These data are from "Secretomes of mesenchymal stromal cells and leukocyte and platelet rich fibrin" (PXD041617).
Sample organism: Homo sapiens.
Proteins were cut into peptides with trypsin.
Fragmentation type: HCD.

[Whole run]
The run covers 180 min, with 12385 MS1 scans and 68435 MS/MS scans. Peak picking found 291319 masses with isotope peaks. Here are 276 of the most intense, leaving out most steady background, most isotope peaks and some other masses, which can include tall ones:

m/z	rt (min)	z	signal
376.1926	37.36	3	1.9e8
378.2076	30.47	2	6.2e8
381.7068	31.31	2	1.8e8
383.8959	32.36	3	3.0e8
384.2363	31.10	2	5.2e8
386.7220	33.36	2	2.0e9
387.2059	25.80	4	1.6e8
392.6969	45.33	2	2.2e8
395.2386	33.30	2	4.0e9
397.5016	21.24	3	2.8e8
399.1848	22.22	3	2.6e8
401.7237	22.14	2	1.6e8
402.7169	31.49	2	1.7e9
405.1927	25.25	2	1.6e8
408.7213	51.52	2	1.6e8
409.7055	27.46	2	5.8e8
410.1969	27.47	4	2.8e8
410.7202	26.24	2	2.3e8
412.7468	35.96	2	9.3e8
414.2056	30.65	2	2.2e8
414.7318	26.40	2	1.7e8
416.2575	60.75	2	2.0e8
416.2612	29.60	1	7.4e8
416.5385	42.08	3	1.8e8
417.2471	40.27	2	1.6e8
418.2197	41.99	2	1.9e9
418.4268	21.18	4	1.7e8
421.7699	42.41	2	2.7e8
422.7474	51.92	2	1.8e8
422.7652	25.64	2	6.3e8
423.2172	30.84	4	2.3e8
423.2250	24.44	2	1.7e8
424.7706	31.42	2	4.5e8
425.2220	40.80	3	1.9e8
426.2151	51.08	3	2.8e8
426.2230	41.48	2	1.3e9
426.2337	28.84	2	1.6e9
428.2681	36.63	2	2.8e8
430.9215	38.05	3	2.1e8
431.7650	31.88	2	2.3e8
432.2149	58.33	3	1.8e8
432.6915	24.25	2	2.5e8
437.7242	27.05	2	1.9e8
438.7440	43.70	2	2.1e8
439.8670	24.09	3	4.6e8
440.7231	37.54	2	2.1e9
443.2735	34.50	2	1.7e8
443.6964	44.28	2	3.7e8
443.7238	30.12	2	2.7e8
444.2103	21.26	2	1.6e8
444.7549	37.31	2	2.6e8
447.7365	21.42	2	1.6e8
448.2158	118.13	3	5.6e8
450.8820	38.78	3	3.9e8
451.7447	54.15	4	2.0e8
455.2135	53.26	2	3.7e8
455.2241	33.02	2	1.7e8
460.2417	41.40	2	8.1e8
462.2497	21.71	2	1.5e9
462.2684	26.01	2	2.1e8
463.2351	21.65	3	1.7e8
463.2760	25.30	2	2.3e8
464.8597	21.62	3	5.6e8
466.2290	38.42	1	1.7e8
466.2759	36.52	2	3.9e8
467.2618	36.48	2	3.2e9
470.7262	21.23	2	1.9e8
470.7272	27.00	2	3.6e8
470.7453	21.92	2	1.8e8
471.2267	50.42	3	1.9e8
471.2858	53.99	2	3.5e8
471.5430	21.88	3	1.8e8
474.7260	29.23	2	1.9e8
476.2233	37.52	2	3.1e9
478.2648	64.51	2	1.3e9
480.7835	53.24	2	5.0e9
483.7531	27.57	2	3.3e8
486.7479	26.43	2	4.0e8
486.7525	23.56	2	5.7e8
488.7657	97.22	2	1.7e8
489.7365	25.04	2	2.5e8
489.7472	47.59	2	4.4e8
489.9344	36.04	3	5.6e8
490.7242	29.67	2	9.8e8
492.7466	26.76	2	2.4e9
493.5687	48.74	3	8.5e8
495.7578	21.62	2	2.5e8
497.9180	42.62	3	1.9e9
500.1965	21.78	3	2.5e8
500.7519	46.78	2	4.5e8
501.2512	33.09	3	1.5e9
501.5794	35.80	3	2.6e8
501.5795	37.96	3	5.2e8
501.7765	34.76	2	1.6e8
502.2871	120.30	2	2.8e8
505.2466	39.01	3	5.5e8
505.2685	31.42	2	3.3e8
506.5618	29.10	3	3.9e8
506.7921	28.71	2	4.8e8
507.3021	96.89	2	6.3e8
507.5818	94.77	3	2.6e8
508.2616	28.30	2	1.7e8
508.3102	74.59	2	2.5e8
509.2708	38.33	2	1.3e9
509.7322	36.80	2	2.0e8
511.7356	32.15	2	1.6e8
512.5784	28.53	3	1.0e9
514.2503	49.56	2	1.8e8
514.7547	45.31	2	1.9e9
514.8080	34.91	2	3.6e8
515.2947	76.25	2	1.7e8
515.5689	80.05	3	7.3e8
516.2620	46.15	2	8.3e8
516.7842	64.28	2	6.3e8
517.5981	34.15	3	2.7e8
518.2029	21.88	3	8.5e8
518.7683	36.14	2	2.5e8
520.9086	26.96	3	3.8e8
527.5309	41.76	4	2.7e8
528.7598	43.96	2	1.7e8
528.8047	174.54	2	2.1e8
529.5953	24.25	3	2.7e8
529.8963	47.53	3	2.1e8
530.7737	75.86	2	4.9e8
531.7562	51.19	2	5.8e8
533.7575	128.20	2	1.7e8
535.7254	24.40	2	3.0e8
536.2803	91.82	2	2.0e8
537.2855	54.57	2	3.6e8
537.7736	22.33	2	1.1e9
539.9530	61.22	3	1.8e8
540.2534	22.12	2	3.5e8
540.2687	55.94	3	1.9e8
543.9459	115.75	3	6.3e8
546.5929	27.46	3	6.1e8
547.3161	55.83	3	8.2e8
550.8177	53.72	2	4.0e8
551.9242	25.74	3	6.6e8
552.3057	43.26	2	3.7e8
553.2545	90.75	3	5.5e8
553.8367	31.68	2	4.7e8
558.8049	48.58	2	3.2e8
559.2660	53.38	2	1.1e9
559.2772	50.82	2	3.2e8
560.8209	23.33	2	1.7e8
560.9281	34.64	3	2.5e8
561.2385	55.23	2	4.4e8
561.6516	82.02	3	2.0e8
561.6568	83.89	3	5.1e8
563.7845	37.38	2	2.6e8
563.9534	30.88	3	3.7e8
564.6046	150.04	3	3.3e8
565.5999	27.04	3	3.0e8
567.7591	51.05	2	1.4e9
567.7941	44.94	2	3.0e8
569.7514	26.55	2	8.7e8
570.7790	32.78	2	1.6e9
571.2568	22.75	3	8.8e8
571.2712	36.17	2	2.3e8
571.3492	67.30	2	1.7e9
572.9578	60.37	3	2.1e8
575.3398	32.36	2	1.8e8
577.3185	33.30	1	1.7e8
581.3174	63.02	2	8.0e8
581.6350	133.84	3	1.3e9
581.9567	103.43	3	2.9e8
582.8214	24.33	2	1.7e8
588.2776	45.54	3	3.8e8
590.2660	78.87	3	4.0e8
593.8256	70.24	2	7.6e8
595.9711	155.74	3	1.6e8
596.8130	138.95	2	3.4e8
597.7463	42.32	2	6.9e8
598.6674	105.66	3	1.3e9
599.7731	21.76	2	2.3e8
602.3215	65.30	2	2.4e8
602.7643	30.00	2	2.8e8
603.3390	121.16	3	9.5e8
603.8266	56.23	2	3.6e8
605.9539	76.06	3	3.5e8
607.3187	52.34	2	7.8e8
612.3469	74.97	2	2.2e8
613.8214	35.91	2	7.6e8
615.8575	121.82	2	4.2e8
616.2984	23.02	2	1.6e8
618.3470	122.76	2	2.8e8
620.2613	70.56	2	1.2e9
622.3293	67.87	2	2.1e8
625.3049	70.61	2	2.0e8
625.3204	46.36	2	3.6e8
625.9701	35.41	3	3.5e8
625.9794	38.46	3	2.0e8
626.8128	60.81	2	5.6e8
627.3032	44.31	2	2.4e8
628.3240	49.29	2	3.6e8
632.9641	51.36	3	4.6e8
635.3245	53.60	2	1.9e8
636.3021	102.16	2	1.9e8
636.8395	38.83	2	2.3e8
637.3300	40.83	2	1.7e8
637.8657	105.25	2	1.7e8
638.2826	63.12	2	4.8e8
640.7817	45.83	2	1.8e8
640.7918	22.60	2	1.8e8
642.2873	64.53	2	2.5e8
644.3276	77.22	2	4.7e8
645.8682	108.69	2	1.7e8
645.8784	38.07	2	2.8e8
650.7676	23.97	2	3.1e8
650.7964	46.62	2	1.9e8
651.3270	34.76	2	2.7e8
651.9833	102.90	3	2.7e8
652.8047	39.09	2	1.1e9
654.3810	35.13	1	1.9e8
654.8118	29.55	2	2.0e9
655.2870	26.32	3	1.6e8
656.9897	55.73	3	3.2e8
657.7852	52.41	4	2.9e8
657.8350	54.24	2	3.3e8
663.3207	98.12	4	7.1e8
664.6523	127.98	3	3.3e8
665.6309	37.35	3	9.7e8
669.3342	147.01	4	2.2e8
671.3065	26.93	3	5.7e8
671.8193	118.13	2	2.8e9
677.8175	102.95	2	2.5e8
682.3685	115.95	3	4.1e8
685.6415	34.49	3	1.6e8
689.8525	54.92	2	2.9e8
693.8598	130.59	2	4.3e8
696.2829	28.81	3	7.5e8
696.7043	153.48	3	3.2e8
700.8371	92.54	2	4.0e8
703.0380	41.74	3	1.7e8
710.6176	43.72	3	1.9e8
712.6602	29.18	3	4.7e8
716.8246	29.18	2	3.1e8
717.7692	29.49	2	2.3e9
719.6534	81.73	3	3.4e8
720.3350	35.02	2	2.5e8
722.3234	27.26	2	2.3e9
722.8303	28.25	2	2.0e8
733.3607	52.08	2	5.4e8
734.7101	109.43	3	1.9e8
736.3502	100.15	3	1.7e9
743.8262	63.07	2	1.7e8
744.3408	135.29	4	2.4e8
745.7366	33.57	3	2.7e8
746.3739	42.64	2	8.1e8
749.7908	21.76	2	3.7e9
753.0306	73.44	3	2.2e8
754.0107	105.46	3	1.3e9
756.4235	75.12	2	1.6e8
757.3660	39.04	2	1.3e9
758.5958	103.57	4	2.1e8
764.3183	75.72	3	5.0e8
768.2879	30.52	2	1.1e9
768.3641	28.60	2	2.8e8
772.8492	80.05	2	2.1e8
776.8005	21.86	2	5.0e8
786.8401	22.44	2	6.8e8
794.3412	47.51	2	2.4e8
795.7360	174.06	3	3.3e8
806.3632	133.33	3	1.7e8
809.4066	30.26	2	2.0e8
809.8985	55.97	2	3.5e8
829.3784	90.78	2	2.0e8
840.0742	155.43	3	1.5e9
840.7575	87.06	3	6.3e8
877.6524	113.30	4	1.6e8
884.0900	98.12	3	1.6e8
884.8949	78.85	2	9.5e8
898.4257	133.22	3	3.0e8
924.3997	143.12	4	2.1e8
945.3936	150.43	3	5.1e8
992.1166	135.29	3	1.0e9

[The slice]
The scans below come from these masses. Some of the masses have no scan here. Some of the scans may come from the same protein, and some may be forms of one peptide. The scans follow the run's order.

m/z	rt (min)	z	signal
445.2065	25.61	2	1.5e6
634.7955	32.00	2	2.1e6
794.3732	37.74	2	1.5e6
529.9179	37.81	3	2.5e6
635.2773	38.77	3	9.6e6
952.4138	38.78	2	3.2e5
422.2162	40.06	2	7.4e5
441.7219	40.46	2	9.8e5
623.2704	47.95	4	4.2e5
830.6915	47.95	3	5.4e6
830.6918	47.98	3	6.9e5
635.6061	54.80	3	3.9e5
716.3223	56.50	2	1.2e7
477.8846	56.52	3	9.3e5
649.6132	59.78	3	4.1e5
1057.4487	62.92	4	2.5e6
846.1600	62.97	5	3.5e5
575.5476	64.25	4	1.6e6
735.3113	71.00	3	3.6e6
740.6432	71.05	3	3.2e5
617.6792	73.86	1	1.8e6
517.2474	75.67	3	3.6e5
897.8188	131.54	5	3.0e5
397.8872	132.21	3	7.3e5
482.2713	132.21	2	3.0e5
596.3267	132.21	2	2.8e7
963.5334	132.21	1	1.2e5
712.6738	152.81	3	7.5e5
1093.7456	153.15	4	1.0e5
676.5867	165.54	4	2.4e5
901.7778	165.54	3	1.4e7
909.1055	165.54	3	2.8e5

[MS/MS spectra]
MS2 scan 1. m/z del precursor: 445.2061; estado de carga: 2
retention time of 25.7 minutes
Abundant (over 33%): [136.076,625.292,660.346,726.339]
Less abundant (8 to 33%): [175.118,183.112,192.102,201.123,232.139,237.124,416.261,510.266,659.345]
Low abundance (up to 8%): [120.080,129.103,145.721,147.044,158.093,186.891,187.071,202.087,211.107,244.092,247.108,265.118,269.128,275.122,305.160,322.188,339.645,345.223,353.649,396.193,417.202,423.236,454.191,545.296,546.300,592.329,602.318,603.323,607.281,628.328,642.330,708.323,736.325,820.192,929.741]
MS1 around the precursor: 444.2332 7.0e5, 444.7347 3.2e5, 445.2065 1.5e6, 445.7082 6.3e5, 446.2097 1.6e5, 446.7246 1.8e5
Putative IDs: {"YTDSTFR": "firm"}
Peak labels: 120.080 (imm. F) | 136.076 (imm. Y) | 158.093 (y1-NH3) | 175.118 (y1) | 237.124 (a2) | 247.108 (b2-H2O) | 265.118 (b2) | 305.160 (y2-NH3) | 322.188 (y2) | 423.236 (y3) | 510.266 (y4) | 607.281 (y5-H2O) | 625.292 (y5) | 708.323 (y6-H2O) | 726.339 (y6)

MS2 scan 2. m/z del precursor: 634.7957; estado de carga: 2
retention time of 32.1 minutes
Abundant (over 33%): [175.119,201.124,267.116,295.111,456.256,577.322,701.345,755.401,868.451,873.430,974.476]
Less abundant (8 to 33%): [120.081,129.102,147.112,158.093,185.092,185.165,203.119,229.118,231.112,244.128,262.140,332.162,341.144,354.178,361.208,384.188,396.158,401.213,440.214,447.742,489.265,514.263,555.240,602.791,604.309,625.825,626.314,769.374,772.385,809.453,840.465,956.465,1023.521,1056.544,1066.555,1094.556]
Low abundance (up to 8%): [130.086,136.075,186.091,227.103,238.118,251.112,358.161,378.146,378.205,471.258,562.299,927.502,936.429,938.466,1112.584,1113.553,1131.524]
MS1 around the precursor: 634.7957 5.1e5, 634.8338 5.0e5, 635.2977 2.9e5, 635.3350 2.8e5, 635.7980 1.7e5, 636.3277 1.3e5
Putative IDs: {"M[Oxidation]FTTAPDQVDK": "firm"}
Peak labels: 120.081 (imm. F) | 129.102 (y1-H2O) | 130.086 (y1-NH3) | 147.112 (y1) | 231.112 (b2-CH4SO) | 244.128 (y2-H2O) | 262.140 (y2) | 267.116 (a2) | 295.111 (b2) | 332.162 (b3-CH4SO) | 341.144 (int(PDQ)) | 361.208 (y3) | 378.146 (b3-H2O) | 396.158 (b3) | 440.214 (int(PDQV)) | 471.258 (y4-H2O) | 489.265 (y4) | 555.240 (int(PDQVD)) | 602.791 (prec-CH4SO++) | 701.345 (y6) | 772.385 (y7) | 873.430 (y8) | 956.465 (y9-H2O) | 974.476 (y9)

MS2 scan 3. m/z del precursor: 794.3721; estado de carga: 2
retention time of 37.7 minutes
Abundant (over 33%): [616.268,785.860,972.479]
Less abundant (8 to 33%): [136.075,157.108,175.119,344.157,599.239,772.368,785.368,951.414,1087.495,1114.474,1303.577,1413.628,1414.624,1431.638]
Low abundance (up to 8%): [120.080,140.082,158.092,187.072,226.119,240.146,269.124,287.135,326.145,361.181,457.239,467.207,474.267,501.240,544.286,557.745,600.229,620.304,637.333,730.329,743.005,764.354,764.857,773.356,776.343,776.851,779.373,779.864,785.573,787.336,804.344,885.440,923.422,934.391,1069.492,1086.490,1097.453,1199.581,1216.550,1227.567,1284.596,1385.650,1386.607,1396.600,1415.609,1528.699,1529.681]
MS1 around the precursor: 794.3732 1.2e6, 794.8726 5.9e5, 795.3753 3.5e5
Putative IDs: {"RQSEDSTFYLGER": "firm"}
Peak labels: 120.080 (imm. F) | 136.075 (imm. Y) | 157.108 (y1-H2O) | 158.092 (y1-NH3) | 175.119 (y1) | 187.072 (int(GE)) | 287.135 (y2-NH3) | 344.157 (y3-NH3) | 361.181 (y3) | 457.239 (y4-NH3) | 467.207 (b8-H2O++) | 474.267 (y4) | 501.240 (b4) | 557.745 (b9++) | 599.239 (b5-NH3) | 616.268 (b5) | 620.304 (y5-NH3) | 637.333 (y5) | 785.368 (prec-H2O++) | 785.860 (prec-NH3++) | 804.344 (b7) | 885.440 (y7) | 923.422 (a8) | 934.391 (b8-NH3) | 951.414 (b8) | 972.479 (y8) | 1069.492 (y9-H2O) | 1086.490 (a9) | 1087.495 (y9) | 1097.453 (b9-NH3) | 1114.474 (b9) | 1216.550 (y10) | 1227.567 (b10) | 1284.596 (b11) | 1303.577 (y11) | 1396.600 (b12-NH3) | 1413.628 (b12) | 1414.624 (y12-NH3) | 1431.638 (y12)

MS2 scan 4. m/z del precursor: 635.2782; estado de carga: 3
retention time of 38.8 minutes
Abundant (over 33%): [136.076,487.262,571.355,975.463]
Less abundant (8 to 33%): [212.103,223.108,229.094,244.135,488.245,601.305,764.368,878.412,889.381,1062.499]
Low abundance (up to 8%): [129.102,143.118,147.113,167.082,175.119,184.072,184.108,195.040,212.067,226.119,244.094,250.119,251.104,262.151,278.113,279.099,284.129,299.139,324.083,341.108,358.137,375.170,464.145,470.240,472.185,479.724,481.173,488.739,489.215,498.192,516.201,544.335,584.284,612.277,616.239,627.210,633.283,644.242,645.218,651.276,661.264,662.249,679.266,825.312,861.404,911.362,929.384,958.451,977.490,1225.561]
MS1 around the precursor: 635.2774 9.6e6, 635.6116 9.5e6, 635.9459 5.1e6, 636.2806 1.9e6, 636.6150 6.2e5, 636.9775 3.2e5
Putative IDs: {"NNEGTYYSPNYNPQSR": "firm"}
Peak labels: 136.076 (imm. Y) | 175.119 (y1) | 184.108 (int(PN-CO)) | 212.067 (b2-NH3) | 212.103 (int(PN)) | 223.108 (int(YS-CO)) | 226.119 (int(PQ)) | 229.094 (b2) | 244.094 (int(NE)) | 244.135 (y4++) | 250.119 (int(NY-CO)) | 251.104 (int(YS)) | 262.151 (y2) | 278.113 (int(NY)) | 341.108 (b3-NH3) | 358.137 (b3) | 375.170 (int(PNY)) | 470.240 (y4-NH3) | 479.724 (y8-NH3++) | 487.262 (y4) | 498.192 (b5-H2O) | 516.201 (b5) | 584.284 (y5-NH3) | 601.305 (y5) | 651.276 (a6) | 661.264 (b6-H2O) | 662.249 (b6-NH3) | 679.266 (b6) | 764.368 (y6) | 825.312 (b7-NH3) | 878.412 (y7) | 911.362 (b8-H2O) | 975.463 (y8) | 1062.499 (y9) | 1225.561 (y10)

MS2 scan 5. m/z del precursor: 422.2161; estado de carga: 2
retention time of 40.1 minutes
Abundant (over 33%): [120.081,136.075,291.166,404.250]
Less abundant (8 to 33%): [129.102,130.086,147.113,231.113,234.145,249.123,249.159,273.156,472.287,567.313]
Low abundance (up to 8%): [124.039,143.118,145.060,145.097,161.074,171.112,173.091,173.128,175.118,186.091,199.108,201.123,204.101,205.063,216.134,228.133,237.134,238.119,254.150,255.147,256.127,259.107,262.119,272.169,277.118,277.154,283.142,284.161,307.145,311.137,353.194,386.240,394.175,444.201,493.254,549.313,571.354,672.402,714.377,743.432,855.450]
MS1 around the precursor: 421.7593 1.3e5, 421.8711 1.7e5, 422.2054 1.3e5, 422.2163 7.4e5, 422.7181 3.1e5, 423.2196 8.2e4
Putative IDs: {"EFYIGSK": "firm"}
Peak labels: 120.081 (imm. F) | 129.102 (y1-H2O) | 130.086 (y1-NH3) | 136.075 (imm. Y) | 143.118 (int(IG-CO)) | 145.060 (int(GS)) | 147.113 (y1) | 171.112 (int(IG)) | 216.134 (y2-H2O) | 234.145 (y2) | 249.123 (a2) | 249.159 (int(YI-CO)) | 259.107 (b2-H2O) | 273.156 (y3-H2O) | 277.118 (b2) | 277.154 (int(YI)) | 283.142 (int(FY-CO)) | 284.161 (y5++) | 291.166 (y3) | 311.137 (int(FY)) | 386.240 (y4-H2O) | 404.250 (y4) | 567.313 (y5) | 714.377 (y6)

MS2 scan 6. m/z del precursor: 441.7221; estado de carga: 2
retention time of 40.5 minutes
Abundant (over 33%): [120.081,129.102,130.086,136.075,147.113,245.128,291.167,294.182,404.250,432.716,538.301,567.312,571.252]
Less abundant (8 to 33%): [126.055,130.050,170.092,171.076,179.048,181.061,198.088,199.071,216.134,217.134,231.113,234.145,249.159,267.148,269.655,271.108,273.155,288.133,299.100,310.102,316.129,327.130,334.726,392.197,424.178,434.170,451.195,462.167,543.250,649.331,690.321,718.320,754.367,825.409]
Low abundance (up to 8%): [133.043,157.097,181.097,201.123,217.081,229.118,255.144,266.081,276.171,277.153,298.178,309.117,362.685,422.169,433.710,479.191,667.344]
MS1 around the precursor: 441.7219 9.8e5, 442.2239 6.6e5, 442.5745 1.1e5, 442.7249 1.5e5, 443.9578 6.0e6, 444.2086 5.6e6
Relative to scan 5, the neutral mass is about 39.01 Da heavier. Shared peaks include scan 5's y1, y2, y3, y4 and y5. Shifted by that mass: that scan's b2 to 316.129 (b3 here).
Putative IDs: {"GE[Dehydrated]FYIGSK": "good"}
Peak labels: 120.081 (imm. F) | 129.102 (y1-H2O) | 130.086 (y1-NH3) | 136.075 (imm. Y) | 147.113 (y1) | 216.134 (y2-H2O) | 234.145 (y2) | 249.159 (int(YI-CO)) | 273.155 (y3-H2O) | 277.153 (int(YI)) | 288.133 (a3) | 291.167 (y3) | 316.129 (b3) | 404.250 (y4) | 422.169 (int(E[Dehydrated]FY)) | 432.716 (prec-H2O++) | 451.195 (a4) | 479.191 (b4) | 567.312 (y5) | 718.320 (b7-H2O) | 825.409 (y7)

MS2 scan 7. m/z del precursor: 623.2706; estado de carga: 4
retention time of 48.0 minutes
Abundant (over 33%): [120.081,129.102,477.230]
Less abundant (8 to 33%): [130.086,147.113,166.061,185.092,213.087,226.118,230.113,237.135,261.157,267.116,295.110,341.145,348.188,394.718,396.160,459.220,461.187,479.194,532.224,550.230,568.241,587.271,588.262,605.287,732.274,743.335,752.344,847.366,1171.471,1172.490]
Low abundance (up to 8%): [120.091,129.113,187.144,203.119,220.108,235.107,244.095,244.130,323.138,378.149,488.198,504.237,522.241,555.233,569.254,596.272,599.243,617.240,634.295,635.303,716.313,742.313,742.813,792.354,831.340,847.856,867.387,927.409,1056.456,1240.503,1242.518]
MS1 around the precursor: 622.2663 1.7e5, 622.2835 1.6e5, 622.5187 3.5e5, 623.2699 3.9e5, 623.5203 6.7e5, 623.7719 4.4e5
Relative to scan 2, the neutral mass is about 1221.48 Da heavier. Recurring here: that scan's b2, b3 and y1.
Putative IDs: {"M[Oxidation]FTTAPDQVDKEDEDFQESNK": "firm"}
Peak labels: 120.081 (imm. F) | 129.102 (y1-H2O) | 130.086 (y1-NH3) | 147.113 (y1) | 185.092 (int(PD-CO)) | 213.087 (int(PD)) | 230.113 (y4-H2O++) | 244.095 (int(DQ)) | 244.130 (y2-NH3) | 261.157 (y2) | 267.116 (a2) | 295.110 (b2) | 341.145 (int(PDQ)) | 348.188 (y3) | 378.149 (b3-H2O) | 396.160 (b3) | 459.220 (y4-H2O) | 477.230 (y4) | 479.194 (b4-H2O) | 488.198 (int(DKED)) | 550.230 (b5-H2O) | 568.241 (b5) | 587.271 (y5-H2O) | 588.262 (y5-NH3) | 605.287 (y5) | 742.313 (y12++) | 742.813 (y12++ isotope) | 752.344 (y6) | 847.366 (y14-NH3++) | 867.387 (y7) | 1172.490 (b20++) | 1240.503 (y10)

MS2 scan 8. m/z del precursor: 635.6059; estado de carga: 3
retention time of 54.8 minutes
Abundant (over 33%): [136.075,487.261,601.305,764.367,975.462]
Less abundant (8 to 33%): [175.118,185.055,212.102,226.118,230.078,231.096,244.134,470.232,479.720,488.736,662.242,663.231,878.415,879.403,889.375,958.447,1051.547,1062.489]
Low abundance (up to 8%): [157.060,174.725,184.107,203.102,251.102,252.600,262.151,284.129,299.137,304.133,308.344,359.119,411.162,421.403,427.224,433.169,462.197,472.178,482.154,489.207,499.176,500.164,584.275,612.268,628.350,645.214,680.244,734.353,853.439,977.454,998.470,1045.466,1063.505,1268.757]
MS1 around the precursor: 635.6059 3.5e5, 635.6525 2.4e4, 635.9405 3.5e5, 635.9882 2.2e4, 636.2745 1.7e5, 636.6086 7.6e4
Against scan 4, the neutral mass is about 0.98 Da heavier. Recurring here: scan 4's y2, y4, y4++, y5, y6, y7, y8 and y9. Shifted by that mass: scan 4's b2 to 230.078, b3 to 359.119, b6 to 680.244.
Putative IDs: {"NN[Deamidated]EGTYYSPNYNPQSR": "fair", "N[Deamidated]NEGTYYSPNYNPQSR": "speculative"}
Too few site-determining ions to place the modification firmly.
Peak labels (top candidate): 136.075 (imm. Y) | 175.118 (y1) | 184.107 (int(PN-CO)) | 212.102 (int(PN)) | 226.118 (int(PQ)) | 230.078 (b2) | 244.134 (y4++) | 251.102 (int(YS)) | 262.151 (y2) | 359.119 (b3) | 462.197 (int(YSPN)) | 470.232 (y4-NH3) | 479.720 (y8-NH3++) | 487.261 (y4) | 489.207 (int(PNYN)) | 499.176 (b5-H2O) | 500.164 (b5-NH3) | 584.275 (y5-NH3) | 601.305 (y5) | 662.242 (b6-H2O) | 663.231 (b6-NH3) | 680.244 (b6) | 764.367 (y6) | 878.415 (y7) | 958.447 (y8-NH3) | 975.462 (y8) | 1045.466 (y9-NH3) | 1062.489 (y9)

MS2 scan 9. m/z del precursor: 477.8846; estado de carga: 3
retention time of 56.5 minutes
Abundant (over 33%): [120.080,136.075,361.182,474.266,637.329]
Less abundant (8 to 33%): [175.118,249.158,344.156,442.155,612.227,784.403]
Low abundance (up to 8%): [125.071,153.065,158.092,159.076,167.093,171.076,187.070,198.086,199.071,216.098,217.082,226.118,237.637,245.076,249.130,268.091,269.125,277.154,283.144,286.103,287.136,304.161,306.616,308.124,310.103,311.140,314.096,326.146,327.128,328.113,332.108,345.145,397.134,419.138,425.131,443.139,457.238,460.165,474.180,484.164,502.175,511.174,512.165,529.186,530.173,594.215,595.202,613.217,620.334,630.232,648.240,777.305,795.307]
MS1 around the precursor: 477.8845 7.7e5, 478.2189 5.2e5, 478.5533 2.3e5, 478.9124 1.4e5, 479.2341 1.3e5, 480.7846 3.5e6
Compared with scan 3, this peptide measures about 156.10 Da lighter. Shared peaks include scan 3's y1, y3, y4 and y5. Shifted by that mass: that scan's b5 to 460.165 (b4 here), b7 to 648.240 (b6 here), b8 to 795.307 (b7 here).
Putative IDs: {"QSEDSTFYLGER": "firm"}
Peak labels: 120.080 (imm. F) | 136.075 (imm. Y) | 158.092 (y1-NH3) | 159.076 (int(GE-CO)) | 175.118 (y1) | 187.070 (int(GE)) | 198.086 (b2-H2O) | 199.071 (b2-NH3) | 216.098 (b2) | 217.082 (int(SE)) | 237.637 (y4++) | 245.076 (int(ED)) | 249.158 (int(YL-CO)) | 277.154 (int(YL)) | 283.144 (int(FY-CO)) | 287.136 (y2-NH3) | 304.161 (y2) | 311.140 (int(FY)) | 314.096 (int(SED-H2O)) | 327.128 (b3-H2O) | 328.113 (b3-NH3) | 332.108 (int(SED)) | 344.156 (y3-NH3) | 361.182 (y3) | 419.138 (int(SEDS)) | 442.155 (b4-H2O) | 443.139 (b4-NH3) | 457.238 (y4-NH3) | 460.165 (b4) | 474.266 (y4) | 529.186 (b5-H2O) | 530.173 (b5-NH3) | 630.232 (b6-H2O) | 637.329 (y5) | 648.240 (b6) | 777.305 (b7-H2O) | 784.403 (y6) | 795.307 (b7)

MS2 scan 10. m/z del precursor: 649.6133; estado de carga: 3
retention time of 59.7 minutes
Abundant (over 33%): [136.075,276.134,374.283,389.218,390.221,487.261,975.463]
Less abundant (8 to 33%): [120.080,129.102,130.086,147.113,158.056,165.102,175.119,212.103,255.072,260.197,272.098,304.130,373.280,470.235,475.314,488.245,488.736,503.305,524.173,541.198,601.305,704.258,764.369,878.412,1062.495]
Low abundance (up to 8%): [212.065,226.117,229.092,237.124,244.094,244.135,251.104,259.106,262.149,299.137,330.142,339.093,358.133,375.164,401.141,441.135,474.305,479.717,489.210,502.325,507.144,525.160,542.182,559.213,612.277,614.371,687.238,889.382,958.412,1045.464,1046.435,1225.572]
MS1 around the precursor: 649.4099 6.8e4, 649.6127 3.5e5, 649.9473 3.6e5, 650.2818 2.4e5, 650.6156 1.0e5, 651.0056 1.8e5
Against scan 4, this peptide measures about 43.01 Da heavier. Shared peaks include scan 4's y2, y4, y4++, y5, y6, y7, y8 and y9. Moved by the same mass: scan 4's b2 to 272.098, b3 to 401.141, b5 to 559.213.
Putative IDs: {"[Carbamyl]-NNEGTYYSPNYNPQSR": "good"}
Peak labels: 136.075 (imm. Y) | 158.056 (b1) | 175.119 (y1) | 212.103 (int(PN)) | 226.117 (int(PQ)) | 244.094 (int(NE)) | 244.135 (y4++) | 251.104 (int(YS)) | 255.072 (b2-NH3) | 262.149 (y2) | 272.098 (b2) | 299.137 (int(SPN)) | 375.164 (int(PNY)) | 401.141 (b3) | 441.135 (b4-NH3) | 470.235 (y4-NH3) | 479.717 (y8-NH3++) | 487.261 (y4) | 489.210 (int(PNYN)) | 541.198 (b5-H2O) | 542.182 (b5-NH3) | 559.213 (b5) | 601.305 (y5) | 704.258 (b6-H2O) | 764.369 (y6) | 878.412 (y7) | 975.463 (y8) | 1045.464 (y9-NH3) | 1062.495 (y9)

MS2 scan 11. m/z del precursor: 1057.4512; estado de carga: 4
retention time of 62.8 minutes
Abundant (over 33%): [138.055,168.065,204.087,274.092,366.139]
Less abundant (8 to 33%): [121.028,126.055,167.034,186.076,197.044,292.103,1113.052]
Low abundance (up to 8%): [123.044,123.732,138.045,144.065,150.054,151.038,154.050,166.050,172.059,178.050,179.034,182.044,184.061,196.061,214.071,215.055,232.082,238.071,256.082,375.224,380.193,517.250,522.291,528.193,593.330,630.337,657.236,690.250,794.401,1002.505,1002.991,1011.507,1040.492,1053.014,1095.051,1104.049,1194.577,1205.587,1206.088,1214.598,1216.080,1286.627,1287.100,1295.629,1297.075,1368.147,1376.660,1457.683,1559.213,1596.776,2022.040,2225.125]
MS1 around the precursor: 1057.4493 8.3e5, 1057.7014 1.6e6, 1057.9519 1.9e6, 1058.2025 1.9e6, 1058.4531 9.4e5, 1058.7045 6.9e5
Putative IDs: {"ELHHLQEQN[Glycan:HexNAc4Hex5NeuAc2]VSNAFLDK": "good"}
Peak labels: 138.055 (HexNAc fragment) | 144.065 (HexNAc fragment) | 168.065 (HexNAc-2H2O) | 186.076 (HexNAc-H2O) | 204.087 (HexNAc) | 274.092 (NeuAc-H2O) | 292.103 (NeuAc) | 366.139 (HexHexNAc) | 375.224 (y3) | 380.193 (b3) | 517.250 (b4) | 522.291 (y4) | 528.193 (Hex2HexNAc) | 593.330 (y5) | 630.337 (b5) | 657.236 (HexHexNAcNeuAc) | 794.401 (y7) | 1011.507 (Y0++) | 1113.052 (Y1++) | 1214.598 (Y2++)

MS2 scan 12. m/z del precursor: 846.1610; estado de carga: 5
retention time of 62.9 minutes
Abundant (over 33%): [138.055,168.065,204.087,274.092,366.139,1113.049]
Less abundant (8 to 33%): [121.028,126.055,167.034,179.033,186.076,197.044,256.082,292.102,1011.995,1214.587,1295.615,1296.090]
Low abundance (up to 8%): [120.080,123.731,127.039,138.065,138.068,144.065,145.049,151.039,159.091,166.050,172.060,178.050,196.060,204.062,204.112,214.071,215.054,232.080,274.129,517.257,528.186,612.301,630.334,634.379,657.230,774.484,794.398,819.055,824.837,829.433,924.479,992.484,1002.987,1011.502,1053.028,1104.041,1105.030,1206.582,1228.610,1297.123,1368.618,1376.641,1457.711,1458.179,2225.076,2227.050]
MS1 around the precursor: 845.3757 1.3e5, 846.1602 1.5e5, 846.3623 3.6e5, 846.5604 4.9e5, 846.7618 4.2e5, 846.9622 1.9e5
Putative IDs: unknown

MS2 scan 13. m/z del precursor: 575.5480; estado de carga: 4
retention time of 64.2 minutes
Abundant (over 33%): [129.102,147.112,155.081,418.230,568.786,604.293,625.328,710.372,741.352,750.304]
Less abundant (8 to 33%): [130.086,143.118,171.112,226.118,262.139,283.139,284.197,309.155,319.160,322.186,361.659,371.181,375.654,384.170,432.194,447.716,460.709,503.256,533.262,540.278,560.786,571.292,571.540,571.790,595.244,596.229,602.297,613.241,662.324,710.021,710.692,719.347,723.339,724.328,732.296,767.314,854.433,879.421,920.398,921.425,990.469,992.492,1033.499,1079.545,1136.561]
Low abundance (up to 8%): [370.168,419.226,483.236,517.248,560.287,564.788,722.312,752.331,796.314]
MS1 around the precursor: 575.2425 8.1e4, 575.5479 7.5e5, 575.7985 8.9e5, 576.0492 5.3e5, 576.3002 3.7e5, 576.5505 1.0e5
Putative IDs: {"[Carbamyl]-KAEEEHLGILGPQLHADVGDK": "good"}
Peak labels: 129.102 (y1-H2O) | 130.086 (y1-NH3) | 143.118 (int(LG-CO)) | 147.112 (y1) | 155.081 (int(GP)) | 171.112 (int(LG)) | 226.118 (b2-NH3) | 262.139 (y2) | 283.139 (int(GPQ)) | 284.197 (int(LGI)) | 319.160 (y3) | 322.186 (int(LHA)) | 371.181 (y7++) | 375.654 (b6-NH3++) | 384.170 (b6++) | 418.230 (y4) | 432.194 (b7-NH3++) | 460.709 (b8-NH3++) | 483.236 (y9-NH3++) | 517.248 (b9-NH3++) | 533.262 (y5) | 540.278 (y10++) | 568.786 (y11++) | 571.292 (prec-NH3++++) | 571.540 (prec-NH3++++ isotope) | 571.790 (prec-NH3++++ 2nd isotope) | 602.297 (b11-NH3++) | 604.293 (y6) | 613.241 (b5-NH3) | 625.328 (y12++) | 662.324 (int(PQLHAD)) | 710.021 (y20+++) | 710.372 (y14++) | 723.339 (y7-H2O) | 724.328 (y7-NH3) | 741.352 (y7) | 750.304 (b6-NH3) | 854.433 (y8) | 920.398 (b8-NH3) | 1033.499 (b9-NH3) | 1079.545 (y10) | 1136.561 (y11)

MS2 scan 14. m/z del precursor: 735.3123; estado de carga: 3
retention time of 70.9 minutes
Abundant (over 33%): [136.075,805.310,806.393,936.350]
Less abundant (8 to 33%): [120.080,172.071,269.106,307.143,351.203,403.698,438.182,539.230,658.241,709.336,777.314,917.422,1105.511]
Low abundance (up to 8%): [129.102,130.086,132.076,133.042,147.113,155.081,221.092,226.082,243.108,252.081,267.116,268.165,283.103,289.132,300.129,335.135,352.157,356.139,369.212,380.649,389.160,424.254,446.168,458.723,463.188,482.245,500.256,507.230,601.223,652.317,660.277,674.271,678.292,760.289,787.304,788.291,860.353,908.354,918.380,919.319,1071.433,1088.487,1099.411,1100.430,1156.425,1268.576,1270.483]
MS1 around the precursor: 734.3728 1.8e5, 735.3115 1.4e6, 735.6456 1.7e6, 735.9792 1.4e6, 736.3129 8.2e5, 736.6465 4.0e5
Putative IDs: {"MHSMNGFMYGNQPGLTMC[Carbamidomethyl]K": "firm"}
Peak labels: 120.080 (imm. F) | 129.102 (y1-H2O) | 130.086 (y1-NH3) | 133.042 (imm. C(cam)) | 136.075 (imm. Y) | 147.113 (y1) | 155.081 (int(PG)) | 172.071 (int(NG)) | 221.092 (int(YG)) | 243.108 (int(NQ)) | 268.165 (int(PGL)) | 269.106 (b2) | 289.132 (y2-H2O) | 300.129 (int(GNQ)) | 307.143 (y2) | 335.135 (int(YGN)) | 356.139 (b3) | 369.212 (int(PGLT)) | 403.698 (y7++) | 438.182 (y3) | 458.723 (y8-H2O++) | 500.256 (int(PGLTM)) | 539.230 (y4) | 601.223 (b5) | 652.317 (y5) | 658.241 (b6) | 709.336 (y6) | 777.314 (a7) | 787.304 (b7-H2O) | 788.291 (b7-NH3) | 805.310 (b7) | 806.393 (y7) | 908.354 (a8) | 917.422 (y8-NH3) | 919.319 (b8-NH3) | 936.350 (b8) | 1088.487 (y10-NH3) | 1099.411 (b9) | 1105.511 (y10) | 1156.425 (b10) | 1268.576 (y11) | 1270.483 (b11)

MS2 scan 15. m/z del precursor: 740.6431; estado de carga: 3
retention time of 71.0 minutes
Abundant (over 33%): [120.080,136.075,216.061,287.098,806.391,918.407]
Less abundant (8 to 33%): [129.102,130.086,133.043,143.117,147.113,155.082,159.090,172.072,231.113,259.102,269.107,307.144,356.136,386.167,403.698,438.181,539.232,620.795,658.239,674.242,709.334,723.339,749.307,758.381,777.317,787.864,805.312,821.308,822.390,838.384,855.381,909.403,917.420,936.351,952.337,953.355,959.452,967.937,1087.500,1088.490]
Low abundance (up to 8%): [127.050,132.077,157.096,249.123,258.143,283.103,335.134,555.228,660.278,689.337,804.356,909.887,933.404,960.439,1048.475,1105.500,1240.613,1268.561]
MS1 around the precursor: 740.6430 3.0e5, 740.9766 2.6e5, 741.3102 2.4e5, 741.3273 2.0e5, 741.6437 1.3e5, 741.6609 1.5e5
Compared with scan 14, this peptide measures about 15.99 Da heavier. Recurring here: that scan's y2, y3, y4, y6, y7, y7++, y10 and y11. Moved by the same mass: scan 14's b8 to 952.337.
Putative IDs: {"MHSMNGFM[Oxidation]YGNQPGLTMC[Carbamidomethyl]K": "tentative", "MHSM[Oxidation]NGFMYGNQPGLTMC[Carbamidomethyl]K": "speculative"}
Too few site-determining ions to place the modification firmly.
Peak labels (top candidate): 120.080 (imm. F) | 129.102 (y1-H2O) | 130.086 (y1-NH3) | 133.043 (imm. C(cam)) | 136.075 (imm. Y) | 147.113 (y1) | 155.082 (int(PG)) | 172.072 (int(NG)) | 269.107 (b2) | 307.144 (y2) | 335.134 (int(YGN)) | 356.136 (b3) | 403.698 (y7++) | 438.181 (y3) | 539.232 (y4) | 658.239 (b6) | 660.278 (int(PGLTMC[Carbamidomethyl])) | 709.334 (y6) | 777.317 (a7) | 805.312 (b7) | 806.391 (y7) | 917.420 (y8-NH3) | 952.337 (b8) | 1048.475 (y9) | 1087.500 (y10-H2O) | 1088.490 (y10-NH3) | 1105.500 (y10) | 1268.561 (y11)

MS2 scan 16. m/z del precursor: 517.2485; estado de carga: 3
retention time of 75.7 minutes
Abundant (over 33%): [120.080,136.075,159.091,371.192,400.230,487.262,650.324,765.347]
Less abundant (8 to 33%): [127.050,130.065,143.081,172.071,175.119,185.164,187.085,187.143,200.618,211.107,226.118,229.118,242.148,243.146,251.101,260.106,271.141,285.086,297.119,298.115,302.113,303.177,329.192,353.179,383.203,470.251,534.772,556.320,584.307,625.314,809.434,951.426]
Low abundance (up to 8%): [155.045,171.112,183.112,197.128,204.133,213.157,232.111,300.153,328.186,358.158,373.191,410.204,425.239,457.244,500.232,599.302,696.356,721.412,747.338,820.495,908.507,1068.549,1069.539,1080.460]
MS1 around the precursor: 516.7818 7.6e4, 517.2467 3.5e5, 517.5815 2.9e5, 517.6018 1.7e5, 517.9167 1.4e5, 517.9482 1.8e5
Putative IDs: {"AAVEVEWDYSPQR": "firm"}
Peak labels: 136.075 (imm. Y) | 143.081 (b2) | 159.091 (imm. W) | 171.112 (int(AV)) | 175.119 (y1) | 200.618 (y3++) | 211.107 (int(VE-H2O)) | 226.118 (int(PQ)) | 229.118 (int(VE)) | 242.148 (b3) | 251.101 (int(YS)) | 300.153 (int(AVE)) | 302.113 (int(WD)) | 303.177 (y2) | 328.186 (int(VEV)) | 353.179 (b4-H2O) | 358.158 (int(EVE)) | 371.192 (b4) | 383.203 (y3-NH3) | 400.230 (y3) | 487.262 (y4) | 599.302 (b6) | 650.324 (y5) | 747.338 (y6-H2O) | 765.347 (y6) | 951.426 (y7)

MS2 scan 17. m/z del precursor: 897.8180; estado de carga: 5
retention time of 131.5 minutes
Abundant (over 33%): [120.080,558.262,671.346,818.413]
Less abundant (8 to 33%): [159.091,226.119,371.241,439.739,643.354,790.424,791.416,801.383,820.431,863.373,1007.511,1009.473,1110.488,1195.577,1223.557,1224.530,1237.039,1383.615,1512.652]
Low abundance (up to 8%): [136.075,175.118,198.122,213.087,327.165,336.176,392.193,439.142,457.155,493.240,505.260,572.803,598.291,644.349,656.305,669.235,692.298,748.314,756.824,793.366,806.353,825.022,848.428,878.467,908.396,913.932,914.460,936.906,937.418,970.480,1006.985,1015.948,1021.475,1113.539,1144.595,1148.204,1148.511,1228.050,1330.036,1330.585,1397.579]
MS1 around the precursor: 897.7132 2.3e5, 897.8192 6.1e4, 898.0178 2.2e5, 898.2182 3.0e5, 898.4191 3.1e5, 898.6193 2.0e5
Putative IDs: {"RDTANLFPQTSLTLHMWPDTEGTFNVEC[Carbamidomethyl]LTTDHYTGGMK": "firm"}
Peak labels: 120.080 (imm. F) | 136.075 (imm. Y) | 159.091 (imm. W) | 198.122 (int(PQ-CO)) | 213.087 (int(PD)) | 226.119 (int(PQ)) | 327.165 (int(PQT)) | 336.176 (b6++) | 392.193 (y4) | 493.240 (y5) | 558.262 (b5) | 643.354 (a6) | 656.305 (y6) | 671.346 (b6) | 692.298 (y12++) | 748.314 (y13-NH3++) | 756.824 (y13++) | 790.424 (a7) | 793.366 (y7) | 801.383 (b7-NH3) | 806.353 (y14++) | 818.413 (b7) | 825.022 (y22+++) | 848.428 (b15++) | 863.373 (y15++) | 908.396 (y8) | 936.906 (y16++) | 1006.985 (b17++) | 1015.948 (y18++) | 1110.488 (y10) | 1144.595 (b10) | 1148.204 (y30+++) | 1223.557 (y11) | 1228.050 (y22-H2O++) | 1237.039 (y22++) | 1383.615 (y12) | 1512.652 (y13)

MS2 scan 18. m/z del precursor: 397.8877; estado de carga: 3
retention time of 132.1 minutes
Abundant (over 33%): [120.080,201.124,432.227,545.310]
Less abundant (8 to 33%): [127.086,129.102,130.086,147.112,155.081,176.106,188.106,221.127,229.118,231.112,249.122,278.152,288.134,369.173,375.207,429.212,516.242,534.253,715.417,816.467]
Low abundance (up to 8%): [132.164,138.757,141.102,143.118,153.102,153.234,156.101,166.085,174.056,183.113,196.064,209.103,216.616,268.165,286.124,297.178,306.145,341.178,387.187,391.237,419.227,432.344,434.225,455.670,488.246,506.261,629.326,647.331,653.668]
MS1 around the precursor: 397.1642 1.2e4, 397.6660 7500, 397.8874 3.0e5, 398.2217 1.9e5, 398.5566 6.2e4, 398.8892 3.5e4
Putative IDs: {"DIFTGLIGPMK": "firm"}
Peak labels: 120.080 (imm. F) | 127.086 (int(GP-CO)) | 129.102 (y1-H2O) | 130.086 (y1-NH3) | 147.112 (y1) | 155.081 (int(GP)) | 188.106 (y3++) | 201.124 (a2) | 216.616 (y4++) | 221.127 (int(FT-CO)) | 229.118 (b2) | 231.112 (int(FT-H2O)) | 249.122 (int(FT)) | 268.165 (int(IGP)) | 278.152 (y2) | 288.134 (int(FTG-H2O)) | 306.145 (int(FTG)) | 375.207 (y3) | 419.227 (int(IFTG)) | 432.227 (y4) | 506.261 (a5) | 516.242 (b5-H2O) | 534.253 (b5) | 545.310 (y5) | 629.326 (b6-H2O) | 647.331 (b6) | 715.417 (y7) | 816.467 (y8)

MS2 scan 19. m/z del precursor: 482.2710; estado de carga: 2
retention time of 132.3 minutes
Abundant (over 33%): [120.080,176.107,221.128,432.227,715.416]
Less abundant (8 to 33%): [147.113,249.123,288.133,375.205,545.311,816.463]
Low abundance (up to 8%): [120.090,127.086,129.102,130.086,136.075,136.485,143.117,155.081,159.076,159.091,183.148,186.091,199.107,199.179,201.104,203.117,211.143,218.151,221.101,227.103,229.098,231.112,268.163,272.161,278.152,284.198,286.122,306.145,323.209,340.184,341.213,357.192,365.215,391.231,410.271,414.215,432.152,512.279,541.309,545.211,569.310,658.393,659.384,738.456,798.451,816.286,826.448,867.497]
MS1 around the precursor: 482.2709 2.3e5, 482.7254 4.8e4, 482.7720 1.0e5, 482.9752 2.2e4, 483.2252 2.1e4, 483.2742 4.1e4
Relative to scan 18, this peptide measures about 228.11 Da lighter. The two peak together, so the shorter may have broken off the longer in the ion source. Shared peaks include that scan's y1, y2, y3, y4, y5, y7 and y8. Shifted by that mass: that scan's b5 to 306.145 (b3 here).
Putative IDs: {"FTGLIGPMK": "firm"}
Peak labels: 120.080 (imm. F) | 127.086 (int(GP-CO)) | 129.102 (y1-H2O) | 130.086 (y1-NH3) | 147.113 (y1) | 155.081 (int(GP)) | 159.076 (int(TG)) | 201.104 (int(PM-CO)) | 221.128 (a2) | 229.098 (int(PM)) | 231.112 (b2-H2O) | 249.123 (b2) | 268.163 (int(IGP)) | 272.161 (int(TGL)) | 278.152 (y2) | 284.198 (int(GLI)) | 286.122 (int(GPM)) | 288.133 (b3-H2O) | 306.145 (b3) | 357.192 (y3-H2O) | 375.205 (y3) | 414.215 (y4-H2O) | 432.227 (y4) | 545.311 (y5) | 658.393 (y6) | 715.416 (y7) | 798.451 (y8-H2O) | 816.463 (y8)

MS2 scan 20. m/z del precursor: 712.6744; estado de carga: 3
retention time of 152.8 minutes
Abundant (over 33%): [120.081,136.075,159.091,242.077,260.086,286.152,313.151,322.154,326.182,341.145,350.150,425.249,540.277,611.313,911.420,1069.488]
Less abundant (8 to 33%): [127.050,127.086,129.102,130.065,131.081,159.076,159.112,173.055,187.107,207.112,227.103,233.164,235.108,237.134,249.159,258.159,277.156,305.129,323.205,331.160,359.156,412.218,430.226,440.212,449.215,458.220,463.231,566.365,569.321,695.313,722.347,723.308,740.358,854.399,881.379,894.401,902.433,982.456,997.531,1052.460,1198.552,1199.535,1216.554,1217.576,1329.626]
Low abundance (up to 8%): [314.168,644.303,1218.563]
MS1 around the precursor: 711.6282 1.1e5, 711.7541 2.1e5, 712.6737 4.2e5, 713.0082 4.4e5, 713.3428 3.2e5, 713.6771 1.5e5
Putative IDs: {"GDSVVWYLFSAGNEADVHGI": "firm"}
Peak labels: 120.081 (imm. F) | 131.081 (int(SA-CO)) | 136.075 (imm. Y) | 159.076 (int(SA)) | 159.091 (imm. W) | 159.112 (int(SV-CO)) | 173.055 (b2) | 187.107 (int(SV)) | 207.112 (int(FS-CO)) | 235.108 (int(FS)) | 237.134 (int(VH)) | 242.077 (b3-H2O) | 249.159 (int(YL-CO)) | 258.159 (int(VW-CO)) | 260.086 (b3) | 277.156 (int(YL)) | 286.152 (int(VW)) | 322.154 (int(WY-CO)) | 326.182 (y3) | 331.160 (a4) | 341.145 (b4-H2O) | 350.150 (int(WY)) | 359.156 (b4) | 425.249 (y4) | 430.226 (a5) | 440.212 (b5-H2O) | 449.215 (int(VWY)) | 458.220 (b5) | 463.231 (int(WYL)) | 540.277 (y5) | 611.313 (y6) | 644.303 (b6) | 722.347 (y7-H2O) | 740.358 (y7) | 854.399 (y8) | 894.401 (y9-NH3) | 902.433 (b8-H2O) | 911.420 (y9) | 982.456 (y10) | 1052.460 (y11-NH3) | 1069.488 (y11) | 1198.552 (y12-H2O) | 1199.535 (y12-NH3) | 1216.554 (y12)

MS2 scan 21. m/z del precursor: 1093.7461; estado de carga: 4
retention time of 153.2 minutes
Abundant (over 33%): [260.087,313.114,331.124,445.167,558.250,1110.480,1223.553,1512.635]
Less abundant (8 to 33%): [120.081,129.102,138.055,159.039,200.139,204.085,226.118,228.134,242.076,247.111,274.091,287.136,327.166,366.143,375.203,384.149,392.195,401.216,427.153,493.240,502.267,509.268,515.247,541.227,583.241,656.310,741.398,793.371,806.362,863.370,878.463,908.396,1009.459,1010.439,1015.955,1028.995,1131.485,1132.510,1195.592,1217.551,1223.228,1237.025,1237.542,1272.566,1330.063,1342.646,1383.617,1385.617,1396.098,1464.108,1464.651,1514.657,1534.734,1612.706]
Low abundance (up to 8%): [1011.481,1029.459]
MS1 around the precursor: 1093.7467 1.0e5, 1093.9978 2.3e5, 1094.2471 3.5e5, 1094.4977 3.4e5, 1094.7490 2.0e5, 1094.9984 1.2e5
Compared with scan 17, this peptide measures about 113.10 Da lighter. Recurring here: scan 17's y10, y11, y12, y13, y14++, y15++, y18++ and y22++. Moved by the same mass: that scan's b5 to 445.167 (b4 here), b6 to 558.250 (b5 here).
Putative IDs: {"[Carbamyl]-DTANLFPQTSLTLHMWPDTEGTFNVEC[Carbamidomethyl]LTTDHYTGGMK": "good"}
Peak labels: 120.081 (imm. F) | 129.102 (y1-H2O) | 159.039 (b1) | 200.139 (int(NL-CO)) | 226.118 (int(PQ)) | 228.134 (int(NL)) | 242.076 (b2-H2O) | 260.087 (b2) | 287.136 (int(TAN)) | 313.114 (b3-H2O) | 327.166 (int(PQT)) | 331.124 (b3) | 375.203 (int(NLF)) | 392.195 (y4) | 427.153 (b4-H2O) | 445.167 (b4) | 493.240 (y5) | 541.227 (b5-NH3) | 558.250 (b5) | 656.310 (y6) | 793.371 (y7) | 806.362 (y14++) | 863.370 (y15++) | 908.396 (y8) | 1009.459 (y9) | 1015.955 (y18++) | 1110.480 (y10) | 1223.228 (y32+++) | 1223.553 (y11) | 1237.025 (y22++) | 1330.063 (y23++) | 1383.617 (y12) | 1464.108 (y25++) | 1512.635 (y13)

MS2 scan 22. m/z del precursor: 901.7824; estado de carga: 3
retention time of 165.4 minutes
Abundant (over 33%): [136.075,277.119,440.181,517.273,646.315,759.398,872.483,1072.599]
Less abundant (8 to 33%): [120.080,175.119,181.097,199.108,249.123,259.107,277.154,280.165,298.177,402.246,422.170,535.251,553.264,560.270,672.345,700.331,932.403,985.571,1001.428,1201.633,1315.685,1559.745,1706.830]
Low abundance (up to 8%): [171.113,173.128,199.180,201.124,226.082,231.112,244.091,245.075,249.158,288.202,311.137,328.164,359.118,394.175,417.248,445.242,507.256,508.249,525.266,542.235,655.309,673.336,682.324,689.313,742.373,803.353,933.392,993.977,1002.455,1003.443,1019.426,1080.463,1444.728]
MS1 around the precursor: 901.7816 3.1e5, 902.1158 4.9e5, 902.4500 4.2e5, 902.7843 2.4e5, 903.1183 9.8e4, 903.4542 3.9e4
Putative IDs: {"EFYLFPTVFDENESLLLEDNIR": "firm"}
Peak labels: 120.080 (imm. F) | 136.075 (imm. Y) | 171.113 (int(PT-CO)) | 173.128 (int(TV-CO)) | 175.119 (y1) | 181.097 (int(PT-H2O)) | 199.108 (int(PT)) | 201.124 (int(TV)) | 226.082 (int(EN-H2O)) | 244.091 (int(EN)) | 245.075 (int(DE)) | 249.123 (a2) | 249.158 (int(YL-CO)) | 259.107 (b2-H2O) | 277.119 (b2) | 277.154 (int(YL)) | 280.165 (int(PTV-H2O)) | 288.202 (y2) | 298.177 (int(PTV)) | 311.137 (int(FY)) | 359.118 (int(DEN)) | 402.246 (y3) | 422.170 (b3-H2O) | 440.181 (b3) | 445.242 (int(FPTV)) | 517.273 (y4) | 535.251 (b4-H2O) | 553.264 (b4) | 560.270 (int(PTVFD)) | 646.315 (y5) | 682.324 (b5-H2O) | 689.313 (int(PTVFDE)) | 700.331 (b5) | 742.373 (y6-NH3) | 759.398 (y6) | 872.483 (y7) | 985.571 (y8) | 993.977 (y17-NH3++) | 1072.599 (y9) | 1201.633 (y10) | 1315.685 (y11) | 1444.728 (y12) | 1559.745 (y13) | 1706.830 (y14)

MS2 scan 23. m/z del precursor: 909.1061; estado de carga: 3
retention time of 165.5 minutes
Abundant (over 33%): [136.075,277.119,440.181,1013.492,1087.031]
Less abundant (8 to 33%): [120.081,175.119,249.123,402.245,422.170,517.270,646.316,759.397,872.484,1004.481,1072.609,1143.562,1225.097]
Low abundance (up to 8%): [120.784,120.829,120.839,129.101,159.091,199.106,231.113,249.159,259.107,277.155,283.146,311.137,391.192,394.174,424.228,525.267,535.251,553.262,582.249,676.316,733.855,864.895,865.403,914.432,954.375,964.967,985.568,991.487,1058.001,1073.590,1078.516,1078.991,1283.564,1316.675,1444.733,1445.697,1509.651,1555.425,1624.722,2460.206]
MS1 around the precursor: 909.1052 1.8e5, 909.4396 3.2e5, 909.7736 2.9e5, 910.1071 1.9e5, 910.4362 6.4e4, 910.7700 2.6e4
Compared with scan 22, the neutral mass is about 21.97 Da heavier. Recurring here: that scan's y3, y4, y5, y6, y7, y8, y9 and y12.
Putative IDs: {"EFYLFPTVFDENESLLLEDNIR and a sodium ion in place of a proton (+21.982 Da), position not fixed by the fragments": "good"}
Peak labels: 120.081 (imm. F) | 136.075 (imm. Y) | 175.119 (y1) | 199.106 (int(PT)) | 249.123 (a2) | 249.159 (int(YL-CO)) | 259.107 (b2-H2O) | 277.119 (b2) | 277.155 (int(YL)) | 283.146 (int(FY-CO)) | 311.137 (int(FY)) | 402.245 (y3) | 422.170 (b3-H2O) | 440.181 (b3) | 517.270 (y4) | 525.267 (a4) | 535.251 (b4-H2O) | 553.262 (b4) | 582.249 (int(PTVFD[Cation:Na])) | 646.316 (y5) | 759.397 (y6) | 864.895 (y14++) | 865.403 (y14++ isotope) | 872.484 (y7) | 914.432 (y15++) | 964.967 (y16++) | 985.568 (y8) | 1004.481 (y17-H2O++) | 1013.492 (y17++) | 1072.609 (y9) | 1078.516 (y18-NH3++) | 1087.031 (y18++) | 1143.562 (y19++) | 1225.097 (y20++) | 1444.733 (y12)

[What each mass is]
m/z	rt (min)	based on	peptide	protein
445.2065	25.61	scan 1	YTDSTFR	CP
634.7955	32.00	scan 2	M[Oxidation]FTTAPDQVDK	CP
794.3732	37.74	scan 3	RQSEDSTFYLGER	CP
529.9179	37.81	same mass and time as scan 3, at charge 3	RQSEDSTFYLGER	CP
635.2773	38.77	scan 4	NNEGTYYSPNYNPQSR	CP
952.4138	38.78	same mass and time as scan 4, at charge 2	NNEGTYYSPNYNPQSR	CP
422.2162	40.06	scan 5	EFYIGSK	CP
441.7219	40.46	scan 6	GE[Dehydrated]FYIGSK	CP
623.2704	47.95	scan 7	M[Oxidation]FTTAPDQVDKEDEDFQESNK	CP
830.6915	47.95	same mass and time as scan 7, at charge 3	M[Oxidation]FTTAPDQVDKEDEDFQESNK	CP
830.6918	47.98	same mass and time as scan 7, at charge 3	M[Oxidation]FTTAPDQVDKEDEDFQESNK	CP
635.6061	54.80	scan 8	NN[Deamidated]EGTYYSPNYNPQSR (site uncertain)	CP
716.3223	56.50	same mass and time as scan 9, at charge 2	QSEDSTFYLGER	CP
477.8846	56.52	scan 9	QSEDSTFYLGER	CP
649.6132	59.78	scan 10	[Carbamyl]-NNEGTYYSPNYNPQSR	CP
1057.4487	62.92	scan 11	ELHHLQEQN[Glycan:HexNAc4Hex5NeuAc2]VSNAFLDK	CP
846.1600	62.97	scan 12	unknown	-
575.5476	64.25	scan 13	[Carbamyl]-KAEEEHLGILGPQLHADVGDK	CP
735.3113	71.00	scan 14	MHSMNGFMYGNQPGLTMC[Carbamidomethyl]K	CP
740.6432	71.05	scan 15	MHSMNGFM[Oxidation]YGNQPGLTMC[Carbamidomethyl]K (site uncertain)	CP
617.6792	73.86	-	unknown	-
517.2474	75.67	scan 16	AAVEVEWDYSPQR	CP
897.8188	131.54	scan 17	RDTANLFPQTSLTLHMWPDTEGTFNVEC[Carbamidomethyl]LTTDHYTGGMK	CP
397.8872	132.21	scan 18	DIFTGLIGPMK	CP
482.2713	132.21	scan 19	FTGLIGPMK	CP
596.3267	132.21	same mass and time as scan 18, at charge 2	DIFTGLIGPMK	CP
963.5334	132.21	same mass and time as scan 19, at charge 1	FTGLIGPMK	CP
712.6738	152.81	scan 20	GDSVVWYLFSAGNEADVHGI	CP
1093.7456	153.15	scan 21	[Carbamyl]-DTANLFPQTSLTLHMWPDTEGTFNVEC[Carbamidomethyl]LTTDHYTGGMK	CP
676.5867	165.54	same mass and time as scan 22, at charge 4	EFYLFPTVFDENESLLLEDNIR	CP
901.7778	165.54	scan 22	EFYLFPTVFDENESLLLEDNIR	CP
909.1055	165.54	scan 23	EFYLFPTVFDENESLLLEDNIR, carrying a sodium ion in place of a proton (+21.982 Da) at an undetermined site	CP

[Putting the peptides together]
- Scans 1, 2, 3, 4, 5, 6, 7, 8, 9, 10, 11, 13, 14, 15, 16, 17, 18, 19, 20, 21, 22 and 23: 18 peptides of Ceruloplasmin (CP, P00450). These scans cover residues 485-500, 548-558, 577-658, 672-710, 720-732, 737-749, 754-778, 787-793 and 799-819 of its 1065 residues.